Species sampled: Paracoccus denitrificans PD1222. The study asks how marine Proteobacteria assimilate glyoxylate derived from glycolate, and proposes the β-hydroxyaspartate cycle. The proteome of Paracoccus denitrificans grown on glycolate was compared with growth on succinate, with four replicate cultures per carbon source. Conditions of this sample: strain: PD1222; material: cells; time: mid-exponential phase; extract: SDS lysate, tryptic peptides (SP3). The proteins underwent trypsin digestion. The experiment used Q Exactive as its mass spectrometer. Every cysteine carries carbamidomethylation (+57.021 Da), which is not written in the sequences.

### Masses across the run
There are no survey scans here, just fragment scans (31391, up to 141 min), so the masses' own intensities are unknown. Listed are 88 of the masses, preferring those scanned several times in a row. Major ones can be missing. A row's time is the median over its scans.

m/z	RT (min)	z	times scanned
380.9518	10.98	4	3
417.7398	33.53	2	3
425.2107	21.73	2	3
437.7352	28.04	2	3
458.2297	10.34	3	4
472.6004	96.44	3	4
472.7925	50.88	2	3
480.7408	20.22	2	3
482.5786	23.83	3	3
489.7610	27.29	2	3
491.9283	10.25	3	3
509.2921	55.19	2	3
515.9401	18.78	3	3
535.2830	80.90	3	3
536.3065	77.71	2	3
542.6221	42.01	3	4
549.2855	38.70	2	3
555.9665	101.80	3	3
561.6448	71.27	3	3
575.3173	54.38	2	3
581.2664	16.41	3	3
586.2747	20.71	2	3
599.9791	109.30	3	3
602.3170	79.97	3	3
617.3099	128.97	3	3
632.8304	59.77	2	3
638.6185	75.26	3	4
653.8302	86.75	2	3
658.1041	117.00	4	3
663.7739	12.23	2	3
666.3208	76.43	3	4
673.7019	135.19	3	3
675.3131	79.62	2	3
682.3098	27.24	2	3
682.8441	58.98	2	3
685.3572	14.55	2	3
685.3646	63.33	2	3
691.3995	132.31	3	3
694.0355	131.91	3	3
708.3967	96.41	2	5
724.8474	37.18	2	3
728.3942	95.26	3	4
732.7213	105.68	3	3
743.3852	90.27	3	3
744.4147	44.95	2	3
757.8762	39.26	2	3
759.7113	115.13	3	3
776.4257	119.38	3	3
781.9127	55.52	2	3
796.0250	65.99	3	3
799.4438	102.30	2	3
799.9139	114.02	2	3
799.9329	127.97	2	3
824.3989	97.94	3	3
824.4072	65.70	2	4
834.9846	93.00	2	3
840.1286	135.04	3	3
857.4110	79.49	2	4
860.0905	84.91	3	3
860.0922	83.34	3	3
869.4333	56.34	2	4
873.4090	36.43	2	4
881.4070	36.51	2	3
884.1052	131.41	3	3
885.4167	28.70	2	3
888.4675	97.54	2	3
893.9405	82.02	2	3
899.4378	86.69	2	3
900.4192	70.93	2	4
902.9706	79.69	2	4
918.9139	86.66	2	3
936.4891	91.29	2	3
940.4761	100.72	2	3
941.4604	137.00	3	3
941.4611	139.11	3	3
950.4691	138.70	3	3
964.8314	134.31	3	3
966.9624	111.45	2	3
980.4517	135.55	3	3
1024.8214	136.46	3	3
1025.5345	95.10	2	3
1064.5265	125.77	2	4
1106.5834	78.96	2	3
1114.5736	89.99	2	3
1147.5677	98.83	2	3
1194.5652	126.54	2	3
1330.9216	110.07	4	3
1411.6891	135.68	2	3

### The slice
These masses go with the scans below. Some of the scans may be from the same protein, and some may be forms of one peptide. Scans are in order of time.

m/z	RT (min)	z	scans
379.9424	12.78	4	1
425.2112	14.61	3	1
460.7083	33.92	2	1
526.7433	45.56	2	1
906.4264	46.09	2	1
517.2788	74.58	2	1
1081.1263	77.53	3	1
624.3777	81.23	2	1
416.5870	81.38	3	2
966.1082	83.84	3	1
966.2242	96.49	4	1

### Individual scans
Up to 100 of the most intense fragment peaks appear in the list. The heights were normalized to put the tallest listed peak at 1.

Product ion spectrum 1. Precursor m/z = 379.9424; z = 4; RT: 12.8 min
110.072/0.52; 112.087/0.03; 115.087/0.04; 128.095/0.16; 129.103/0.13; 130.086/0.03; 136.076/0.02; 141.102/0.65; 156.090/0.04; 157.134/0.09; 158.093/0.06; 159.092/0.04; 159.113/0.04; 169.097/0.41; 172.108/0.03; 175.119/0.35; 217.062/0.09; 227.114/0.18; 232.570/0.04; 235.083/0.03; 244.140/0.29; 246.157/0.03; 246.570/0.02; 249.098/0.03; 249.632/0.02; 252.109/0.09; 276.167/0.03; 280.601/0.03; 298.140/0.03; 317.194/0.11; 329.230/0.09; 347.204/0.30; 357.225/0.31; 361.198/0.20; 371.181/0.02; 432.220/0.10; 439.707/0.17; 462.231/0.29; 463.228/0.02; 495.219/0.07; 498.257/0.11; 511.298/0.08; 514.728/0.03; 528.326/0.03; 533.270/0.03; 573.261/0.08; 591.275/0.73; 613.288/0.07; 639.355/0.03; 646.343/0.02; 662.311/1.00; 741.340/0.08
Match: SRLPGQHQDHWR
ID confidence: very high
From: Hsp33 protein (Pden_2573, A1B566)
Ions assigned:
immonium H	110.072
immonium R-NH3	112.087
y(1)-NH3	158.093
immonium W	159.092
y(1)	175.119
b(2)-NH3	227.114
b(2)	244.140
y(3)^2	249.632
y(4)-H2O^2	298.140
a(3)	329.230
b(3)	357.225
y(2)	361.198
y(6)^2	439.707
y(7)-NH3^2	495.219
y(3)	498.257
b(5)	511.298
y(4)	613.288
b(6)	639.355
y(5)	741.340

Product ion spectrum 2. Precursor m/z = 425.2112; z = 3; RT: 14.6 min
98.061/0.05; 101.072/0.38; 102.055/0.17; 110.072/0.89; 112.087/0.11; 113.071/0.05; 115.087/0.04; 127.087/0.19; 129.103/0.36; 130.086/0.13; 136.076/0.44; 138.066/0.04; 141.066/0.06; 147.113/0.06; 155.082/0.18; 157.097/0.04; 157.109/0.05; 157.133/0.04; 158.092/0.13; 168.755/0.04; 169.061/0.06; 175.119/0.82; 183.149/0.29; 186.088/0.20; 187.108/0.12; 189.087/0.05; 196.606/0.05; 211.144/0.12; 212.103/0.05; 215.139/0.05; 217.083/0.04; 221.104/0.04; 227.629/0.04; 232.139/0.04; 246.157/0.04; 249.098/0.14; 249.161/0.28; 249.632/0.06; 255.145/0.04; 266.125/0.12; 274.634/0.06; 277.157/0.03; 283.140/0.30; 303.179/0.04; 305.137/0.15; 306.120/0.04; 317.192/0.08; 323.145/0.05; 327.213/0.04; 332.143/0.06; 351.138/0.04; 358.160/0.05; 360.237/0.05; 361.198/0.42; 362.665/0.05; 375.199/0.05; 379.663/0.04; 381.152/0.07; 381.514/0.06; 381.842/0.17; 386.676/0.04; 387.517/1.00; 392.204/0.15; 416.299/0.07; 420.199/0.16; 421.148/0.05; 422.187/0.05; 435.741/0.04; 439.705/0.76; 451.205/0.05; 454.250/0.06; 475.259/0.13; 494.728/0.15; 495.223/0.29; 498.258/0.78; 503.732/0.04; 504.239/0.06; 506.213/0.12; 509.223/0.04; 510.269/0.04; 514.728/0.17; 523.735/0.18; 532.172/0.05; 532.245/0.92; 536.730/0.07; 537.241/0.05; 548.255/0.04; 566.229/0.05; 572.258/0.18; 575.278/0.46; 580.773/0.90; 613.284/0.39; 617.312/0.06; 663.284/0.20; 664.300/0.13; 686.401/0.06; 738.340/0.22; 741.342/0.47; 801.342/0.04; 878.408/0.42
Against scan 1, this peptide measures about 243.13 Da lighter. Shared peaks include scan 1's y(1), y(2), y(3), y(3)^2, y(4), y(5) and y(6)^2.
Match: LPGQHQDHWR
ID confidence: very high
From: Hsp33 protein (Pden_2573, A1B566)
Ions assigned:
immonium Q	101.072
immonium H	110.072
immonium R-NH3	112.087
int(PG-CO)	127.087
int(PG)	155.082
y(1)-H2O	157.109
y(1)-NH3	158.092
y(1)	175.119
a(2)	183.149
int(GQ)	186.088
b(2)	211.144
y(3)^2	249.632
int(QH)	266.125
int(PGQ)	283.140
int(GQH)	323.145
y(2)	361.198
y(5)-NH3^2	362.665
int(HQD)	381.152
y(9)^3	387.517
int(PGQH)	420.199
y(6)^2	439.705
int(GQHQ)	451.205
y(7)-H2O^2	494.728
y(7)-NH3^2	495.223
y(3)	498.258
y(7)^2	503.732
y(8)-NH3^2	523.735
y(8)^2	532.245
int(PGQHQ)	548.255
y(9)-NH3^2	572.258
y(9)^2	580.773
y(4)	613.284
int(PGQHQD)	663.284
y(5)	741.342
y(6)	878.408

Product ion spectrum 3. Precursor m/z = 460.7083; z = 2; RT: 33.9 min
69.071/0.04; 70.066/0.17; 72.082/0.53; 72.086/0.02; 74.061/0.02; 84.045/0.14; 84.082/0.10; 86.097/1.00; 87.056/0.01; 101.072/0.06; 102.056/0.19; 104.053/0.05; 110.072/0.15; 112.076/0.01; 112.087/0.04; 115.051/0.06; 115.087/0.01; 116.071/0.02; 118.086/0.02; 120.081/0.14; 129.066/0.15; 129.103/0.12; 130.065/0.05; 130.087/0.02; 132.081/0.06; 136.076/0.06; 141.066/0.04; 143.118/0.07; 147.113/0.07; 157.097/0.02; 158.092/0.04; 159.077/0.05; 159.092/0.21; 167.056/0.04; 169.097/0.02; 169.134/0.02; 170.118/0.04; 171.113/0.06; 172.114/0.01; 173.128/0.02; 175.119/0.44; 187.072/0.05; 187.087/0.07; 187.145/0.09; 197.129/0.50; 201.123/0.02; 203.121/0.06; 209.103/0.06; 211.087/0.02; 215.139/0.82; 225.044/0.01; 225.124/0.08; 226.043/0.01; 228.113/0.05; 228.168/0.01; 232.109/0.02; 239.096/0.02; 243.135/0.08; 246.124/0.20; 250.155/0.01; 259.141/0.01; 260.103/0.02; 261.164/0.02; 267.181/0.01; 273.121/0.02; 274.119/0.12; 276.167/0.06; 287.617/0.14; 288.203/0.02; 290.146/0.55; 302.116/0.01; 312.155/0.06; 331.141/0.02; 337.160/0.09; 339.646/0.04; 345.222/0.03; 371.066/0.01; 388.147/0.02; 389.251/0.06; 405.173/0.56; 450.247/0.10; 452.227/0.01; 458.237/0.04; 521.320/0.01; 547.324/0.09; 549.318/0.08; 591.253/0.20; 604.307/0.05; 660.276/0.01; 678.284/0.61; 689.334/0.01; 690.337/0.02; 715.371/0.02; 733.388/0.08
Match: EISWDDR
ID confidence: very high
From: Hsp33 protein (Pden_2573, A1B566)
Ions assigned:
immonium E-H2O	84.045
immonium L/I	86.097
a(1)	102.056
immonium R-NH3	112.087
y(1)-NH3	158.092
immonium W	159.092
int(IS-CO)	173.128
y(1)	175.119
int(IS)	201.123
a(2)	215.139
b(2)-H2O	225.124
b(2)	243.135
int(SW-CO)	246.124
y(2)-NH3	273.121
int(SW)	274.119
y(4)-NH3^2	287.617
y(2)	290.146
int(WD)	302.116
b(3)-H2O	312.155
y(5)^2	339.646
y(3)-NH3	388.147
y(3)	405.173
y(4)	591.253
y(5)-H2O	660.276
y(5)	678.284
Likely co-fragmented peptide: AHQLVVGESATIR (3+, m/z 460.92): b(2) 209.103, y(2) 288.203, b(3) 337.160, y(3) 389.251, b(4) 450.247, y(5) 547.324, b(5) 549.318, y(7) 733.388

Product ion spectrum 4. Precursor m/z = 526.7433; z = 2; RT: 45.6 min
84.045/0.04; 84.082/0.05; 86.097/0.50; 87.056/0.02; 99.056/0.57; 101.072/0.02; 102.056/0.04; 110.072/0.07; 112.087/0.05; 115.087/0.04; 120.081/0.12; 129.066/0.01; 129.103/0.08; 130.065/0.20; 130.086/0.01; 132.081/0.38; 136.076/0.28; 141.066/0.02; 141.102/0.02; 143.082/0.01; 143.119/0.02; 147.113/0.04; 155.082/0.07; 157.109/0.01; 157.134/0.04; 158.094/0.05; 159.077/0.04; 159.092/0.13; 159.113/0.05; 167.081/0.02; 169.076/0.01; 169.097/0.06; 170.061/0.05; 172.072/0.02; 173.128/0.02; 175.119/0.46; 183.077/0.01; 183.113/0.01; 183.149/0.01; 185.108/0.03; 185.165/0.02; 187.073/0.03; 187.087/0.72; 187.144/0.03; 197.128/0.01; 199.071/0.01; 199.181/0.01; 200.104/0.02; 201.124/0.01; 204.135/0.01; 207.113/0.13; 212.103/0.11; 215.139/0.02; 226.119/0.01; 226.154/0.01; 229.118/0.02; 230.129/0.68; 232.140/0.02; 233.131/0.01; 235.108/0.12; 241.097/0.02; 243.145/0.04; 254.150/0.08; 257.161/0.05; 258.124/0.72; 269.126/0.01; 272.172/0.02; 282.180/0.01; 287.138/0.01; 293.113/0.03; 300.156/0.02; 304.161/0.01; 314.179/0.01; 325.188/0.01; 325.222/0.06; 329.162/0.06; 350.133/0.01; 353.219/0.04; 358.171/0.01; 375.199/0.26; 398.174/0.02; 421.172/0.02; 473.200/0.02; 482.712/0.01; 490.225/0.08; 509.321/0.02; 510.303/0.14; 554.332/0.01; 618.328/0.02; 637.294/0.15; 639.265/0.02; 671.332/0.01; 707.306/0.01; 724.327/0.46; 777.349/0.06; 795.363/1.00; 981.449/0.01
Match: AWASFDAER
ID confidence: very high
From: Hsp33 protein (Pden_2573, A1B566)
Ions assigned:
immonium E-H2O	84.045
immonium E	102.056
immonium R-NH3	112.087
immonium F	120.081
int(AS-H2O)	141.066
y(1)-H2O	157.109
y(1)-NH3	158.094
int(AS)	159.077
immonium W	159.092
y(1)	175.119
int(DA)	187.073
int(SF-CO)	207.113
a(2)	230.129
int(SF)	235.108
b(2)	258.124
y(2)-NH3	287.138
y(2)	304.161
b(3)	329.162
int(SFD)	350.133
y(3)-NH3	358.171
y(3)	375.199
int(ASFD)	421.172
y(4)-NH3	473.200
y(8)-NH3^2	482.712
y(4)	490.225
y(5)	637.294
y(6)-NH3	707.306
y(6)	724.327
y(7)-H2O	777.349
y(7)	795.363
y(8)	981.449

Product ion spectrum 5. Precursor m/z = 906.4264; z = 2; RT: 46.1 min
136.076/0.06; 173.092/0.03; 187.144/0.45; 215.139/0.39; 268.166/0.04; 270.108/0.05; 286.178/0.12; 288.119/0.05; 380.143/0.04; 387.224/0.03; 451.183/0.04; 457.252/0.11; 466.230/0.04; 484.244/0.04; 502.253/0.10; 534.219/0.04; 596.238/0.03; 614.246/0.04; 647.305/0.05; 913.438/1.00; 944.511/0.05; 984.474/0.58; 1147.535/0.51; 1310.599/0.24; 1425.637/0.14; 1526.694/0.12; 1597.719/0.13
Match: TIATDYYAPETEGGPAR
ID confidence: very high
From: Hsp33 protein (Pden_2573, A1B566)
Ions assigned:
immonium Y	136.076
int(AT)	173.092
a(2)	187.144
b(2)	215.139
b(3)-H2O	268.166
int(ATD-H2O)	270.108
b(3)	286.178
int(ATD)	288.119
int(TDY)	380.143
b(4)	387.224
int(ATDY)	451.183
y(5)	457.252
b(5)-H2O	484.244
b(5)	502.253
b(6)-H2O	647.305
y(9)	913.438
y(10)	984.474
y(11)	1147.535
y(12)	1310.599
y(13)	1425.637
y(14)	1526.694
y(15)	1597.719

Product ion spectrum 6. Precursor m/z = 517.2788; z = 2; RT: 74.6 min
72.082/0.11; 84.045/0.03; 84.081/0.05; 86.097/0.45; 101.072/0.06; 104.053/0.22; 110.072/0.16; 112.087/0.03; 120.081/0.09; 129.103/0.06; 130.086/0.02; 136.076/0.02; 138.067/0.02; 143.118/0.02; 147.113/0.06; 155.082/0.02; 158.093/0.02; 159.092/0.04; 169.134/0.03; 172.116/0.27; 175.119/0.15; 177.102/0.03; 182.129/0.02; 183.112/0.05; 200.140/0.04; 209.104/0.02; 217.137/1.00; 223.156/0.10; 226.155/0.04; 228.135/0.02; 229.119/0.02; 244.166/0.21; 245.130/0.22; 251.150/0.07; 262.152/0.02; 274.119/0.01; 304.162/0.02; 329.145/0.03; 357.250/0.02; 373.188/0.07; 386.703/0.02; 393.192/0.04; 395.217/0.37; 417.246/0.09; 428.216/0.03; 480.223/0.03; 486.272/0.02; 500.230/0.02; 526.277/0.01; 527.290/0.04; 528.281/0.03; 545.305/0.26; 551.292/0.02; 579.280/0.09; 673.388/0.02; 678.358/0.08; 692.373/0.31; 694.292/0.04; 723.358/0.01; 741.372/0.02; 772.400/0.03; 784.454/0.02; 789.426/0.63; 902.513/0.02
Match: MLPFQLER
ID confidence: very high
From: Hsp33 protein (Pden_2573, A1B566)
Ions assigned:
immonium E-H2O	84.045
immonium L/I	86.097
immonium Q	101.072
immonium M	104.053
immonium R-NH3	112.087
immonium F	120.081
y(1)-NH3	158.093
y(1)	175.119
a(2)	217.137
b(2)	245.130
y(2)	304.162
int(PFQ)	373.188
y(6)-NH3^2	386.703
y(6)^2	395.217
y(3)	417.246
int(LPFQ)	486.272
y(4)-H2O	527.290
y(4)-NH3	528.281
y(4)	545.305
y(5)	692.373
y(6)-NH3	772.400
y(6)	789.426
y(7)	902.513

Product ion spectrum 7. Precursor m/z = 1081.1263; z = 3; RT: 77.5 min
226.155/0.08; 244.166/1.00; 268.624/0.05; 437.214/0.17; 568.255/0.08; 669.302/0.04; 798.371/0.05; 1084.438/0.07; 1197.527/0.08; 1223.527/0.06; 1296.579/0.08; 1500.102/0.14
Match: DIAHMTNEDGIVTADCQFCGAHYEFDPK
ID confidence: high
From: Hsp33 protein (Pden_2573, A1B566)
Ions assigned:
y(2)-H2O	226.155
y(2)	244.166
b(4)	437.214
b(5)	568.255
b(6)	669.302
y(6)	798.371
b(10)	1084.438
b(11)	1197.527
y(10)	1223.527
b(12)	1296.579

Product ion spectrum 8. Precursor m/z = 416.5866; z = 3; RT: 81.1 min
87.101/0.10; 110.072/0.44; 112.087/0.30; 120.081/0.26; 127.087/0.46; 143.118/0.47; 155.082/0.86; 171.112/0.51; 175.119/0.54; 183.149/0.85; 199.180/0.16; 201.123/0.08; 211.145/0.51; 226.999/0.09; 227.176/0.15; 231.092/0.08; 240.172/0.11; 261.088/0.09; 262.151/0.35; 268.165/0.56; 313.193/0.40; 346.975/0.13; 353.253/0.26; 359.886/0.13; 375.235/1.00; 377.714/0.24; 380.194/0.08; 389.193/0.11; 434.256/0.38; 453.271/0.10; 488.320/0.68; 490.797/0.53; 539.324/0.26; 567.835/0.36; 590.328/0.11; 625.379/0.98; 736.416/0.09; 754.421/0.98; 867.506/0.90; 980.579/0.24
Match: LGPLLEHILSR
ID confidence: very high
From: Hsp33 protein (Pden_2573, A1B566)
Ions assigned:
immonium H	110.072
immonium R-NH3	112.087
int(GP-CO)	127.087
a(2)	143.118
int(GP)	155.082
b(2)	171.112
y(1)	175.119
int(PL-CO)	183.149
int(LL-CO)	199.180
int(LS)	201.123
int(PL)	211.145
int(LL)	227.176
a(3)	240.172
y(2)	262.151
b(3)	268.165
y(5)^2	313.193
y(9)^3	359.886
y(3)	375.235
y(6)^2	377.714
int(LEH)	380.194
y(7)^2	434.256
int(PLLE)	453.271
y(4)	488.320
y(8)^2	490.797
y(9)^2	539.324
y(10)^2	567.835
int(PLLEH)	590.328
y(5)	625.379
y(6)-H2O	736.416
y(6)	754.421
y(7)	867.506

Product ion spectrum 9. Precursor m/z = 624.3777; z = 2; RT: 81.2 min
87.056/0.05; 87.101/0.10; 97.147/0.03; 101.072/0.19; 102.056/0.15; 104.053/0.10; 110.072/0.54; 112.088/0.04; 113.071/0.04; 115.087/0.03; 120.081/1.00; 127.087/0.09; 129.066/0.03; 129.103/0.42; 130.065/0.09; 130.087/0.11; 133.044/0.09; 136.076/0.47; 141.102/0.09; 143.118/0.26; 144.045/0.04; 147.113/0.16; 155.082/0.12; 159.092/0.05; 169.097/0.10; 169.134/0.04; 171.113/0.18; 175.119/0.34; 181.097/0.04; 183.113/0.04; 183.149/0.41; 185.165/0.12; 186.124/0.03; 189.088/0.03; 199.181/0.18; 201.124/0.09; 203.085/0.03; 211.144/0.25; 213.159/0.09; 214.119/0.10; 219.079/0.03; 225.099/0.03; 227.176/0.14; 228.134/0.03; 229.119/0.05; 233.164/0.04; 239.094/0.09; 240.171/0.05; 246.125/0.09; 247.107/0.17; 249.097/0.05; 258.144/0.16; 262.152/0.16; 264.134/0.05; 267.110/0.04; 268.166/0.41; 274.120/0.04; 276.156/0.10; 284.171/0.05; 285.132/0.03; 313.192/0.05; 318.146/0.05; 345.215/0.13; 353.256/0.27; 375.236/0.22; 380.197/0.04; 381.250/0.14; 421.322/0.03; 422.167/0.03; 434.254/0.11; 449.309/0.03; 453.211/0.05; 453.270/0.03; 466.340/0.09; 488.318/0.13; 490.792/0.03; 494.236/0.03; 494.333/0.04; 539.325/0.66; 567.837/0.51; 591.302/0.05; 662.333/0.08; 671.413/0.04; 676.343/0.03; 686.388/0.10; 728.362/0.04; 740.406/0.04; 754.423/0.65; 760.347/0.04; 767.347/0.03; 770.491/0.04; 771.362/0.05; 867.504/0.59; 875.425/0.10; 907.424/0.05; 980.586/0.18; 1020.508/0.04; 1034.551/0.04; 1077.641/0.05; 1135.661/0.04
Same neutral mass as scan 8, at another charge and at about the same time. Recurring here: scan 8's y(4), y(5)^2, y(6), y(7), y(7)^2, y(8)^2, y(9)^2 and y(10)^2.
Match: LGPLLEHILSR
ID confidence: very high
From: Hsp33 protein (Pden_2573, A1B566)
Ions assigned:
immonium E	102.056
immonium H	110.072
immonium R-NH3	112.088
int(GP-CO)	127.087
a(2)	143.118
int(GP)	155.082
b(2)	171.113
y(1)	175.119
int(LS-H2O)	183.113
int(PL-CO)	183.149
int(LL-CO)	199.181
int(LS)	201.124
int(PL)	211.144
int(LL)	227.176
a(3)	240.171
int(EH-H2O)	249.097
y(2)	262.152
int(EH)	267.110
b(3)	268.166
y(5)^2	313.192
a(4)	353.256
y(3)	375.236
b(4)	381.250
y(7)^2	434.254
int(PLLE)	453.270
a(5)	466.340
y(4)	488.318
y(8)^2	490.792
b(5)	494.333
y(9)^2	539.325
y(10)^2	567.837
y(6)	754.423
y(7)	867.504
y(8)	980.586
y(9)	1077.641

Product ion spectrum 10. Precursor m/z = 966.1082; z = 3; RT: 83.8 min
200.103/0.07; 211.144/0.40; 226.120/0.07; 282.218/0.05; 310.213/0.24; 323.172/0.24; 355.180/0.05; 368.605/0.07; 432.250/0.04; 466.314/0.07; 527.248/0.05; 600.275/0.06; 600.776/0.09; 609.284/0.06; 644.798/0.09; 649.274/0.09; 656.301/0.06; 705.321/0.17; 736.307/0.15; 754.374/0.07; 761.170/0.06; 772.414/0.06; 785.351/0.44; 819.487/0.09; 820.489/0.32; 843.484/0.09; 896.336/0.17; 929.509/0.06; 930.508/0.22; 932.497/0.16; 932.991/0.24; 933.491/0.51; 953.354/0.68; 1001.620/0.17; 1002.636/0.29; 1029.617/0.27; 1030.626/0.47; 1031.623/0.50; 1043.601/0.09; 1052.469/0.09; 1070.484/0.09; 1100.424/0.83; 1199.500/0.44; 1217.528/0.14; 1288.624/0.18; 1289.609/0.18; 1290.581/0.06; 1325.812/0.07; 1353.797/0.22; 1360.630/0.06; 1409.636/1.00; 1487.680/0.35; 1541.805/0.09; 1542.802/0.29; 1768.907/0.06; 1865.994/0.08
Match: LFHEEEPTSFAAQPLVFGCSCNAER
ID confidence: very high
From: Hsp33 protein (Pden_2573, A1B566)
Ions assigned:
int(AQ)	200.103
int(PL)	211.144
int(QP)	226.120
int(PLV)	310.213
b(10)-H2O^2	600.275
b(10)^2	609.284
b(11)^2	644.798
y(5)	649.274
b(5)	656.301
y(12)^2	705.321
y(6)	736.307
b(6)	785.351
y(7)	896.336
y(8)	953.354
b(9)-H2O	1052.469
b(9)	1070.484
y(9)	1100.424
y(10)	1199.500
y(12)	1409.636
b(13)	1487.680
Likely co-fragmented peptide: RPIVPAGQPLPPQPSANEISPEALASVR (3+, m/z 964.53): b(4) 466.314, b(8) 819.487, y(9) 929.509, b(10) 1029.617

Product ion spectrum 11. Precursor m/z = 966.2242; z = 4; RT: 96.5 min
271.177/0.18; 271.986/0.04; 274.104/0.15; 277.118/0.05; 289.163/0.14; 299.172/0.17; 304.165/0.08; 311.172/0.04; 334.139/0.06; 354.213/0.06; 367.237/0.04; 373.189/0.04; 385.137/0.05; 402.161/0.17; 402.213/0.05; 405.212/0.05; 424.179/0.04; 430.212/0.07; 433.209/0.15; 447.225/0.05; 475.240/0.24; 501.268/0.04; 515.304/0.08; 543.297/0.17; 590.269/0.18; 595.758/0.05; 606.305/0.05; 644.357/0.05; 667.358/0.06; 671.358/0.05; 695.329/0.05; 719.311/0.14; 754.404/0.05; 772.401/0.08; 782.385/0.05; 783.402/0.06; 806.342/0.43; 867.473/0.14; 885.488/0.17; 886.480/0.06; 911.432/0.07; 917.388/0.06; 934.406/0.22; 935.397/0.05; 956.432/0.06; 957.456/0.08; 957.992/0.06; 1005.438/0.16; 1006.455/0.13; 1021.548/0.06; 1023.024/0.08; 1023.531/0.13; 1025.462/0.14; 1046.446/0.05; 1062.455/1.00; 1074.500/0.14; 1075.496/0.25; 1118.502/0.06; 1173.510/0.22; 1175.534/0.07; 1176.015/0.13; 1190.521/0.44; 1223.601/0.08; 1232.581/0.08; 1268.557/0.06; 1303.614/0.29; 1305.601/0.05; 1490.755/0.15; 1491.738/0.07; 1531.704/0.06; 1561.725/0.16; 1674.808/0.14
Match: AGGIMLQTLPAASHAAPEGGTLQSADILQGAQSEDWNR
ID confidence: very high
From: Hsp33 protein (Pden_2573, A1B566)
Ions assigned:
a(4)	271.177
int(SAD)	274.104
y(2)	289.163
b(4)	299.172
int(MLQ)	373.189
int(QSAD)	402.161
b(5)	430.212
y(3)	475.240
a(6)	515.304
b(6)	543.297
y(4)	590.269
y(10)^2	595.758
b(7)	671.358
y(5)	719.311
b(8)	772.401
y(6)	806.342
b(9)-H2O	867.473
b(9)	885.488
y(7)-NH3	917.388
y(7)	934.406
y(17)-NH3^2	957.456
y(8)	1005.438
b(22)^2	1023.024
b(22)^2 iso1	1023.531
y(9)	1062.455
y(10)	1190.521
b(26)^2	1223.601
y(11)	1303.614
y(13)	1531.704

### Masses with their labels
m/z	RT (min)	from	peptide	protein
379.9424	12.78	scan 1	SRLPGQHQDHWR	Hsp33 protein (A1B566)
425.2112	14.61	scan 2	LPGQHQDHWR	Hsp33 protein (A1B566)
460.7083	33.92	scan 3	EISWDDR	Hsp33 protein (A1B566)
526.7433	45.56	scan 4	AWASFDAER	Hsp33 protein (A1B566)
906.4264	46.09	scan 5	TIATDYYAPETEGGPAR	Hsp33 protein (A1B566)
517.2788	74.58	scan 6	MLPFQLER	Hsp33 protein (A1B566)
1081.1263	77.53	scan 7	DIAHMTNEDGIVTADCQFCGAHYEFDPK	Hsp33 protein (A1B566)
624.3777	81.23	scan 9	LGPLLEHILSR	Hsp33 protein (A1B566)
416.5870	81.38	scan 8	LGPLLEHILSR	Hsp33 protein (A1B566)
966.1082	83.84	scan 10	LFHEEEPTSFAAQPLVFGCSCNAER	Hsp33 protein (A1B566)
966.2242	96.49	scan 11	AGGIMLQTLPAASHAAPEGGTLQSADILQGAQSEDWNR	Hsp33 protein (A1B566)

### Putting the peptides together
- Scans 1, 2, 3, 4, 5, 6, 7, 8, 9, 10 and 11: 10 peptides of Hsp33 protein (Pden_2573, A1B566). These scans cover residues 6-20, 30-40, 83-99, 102-110, 175-224, 251-275 and 287-314 of its 341 residues.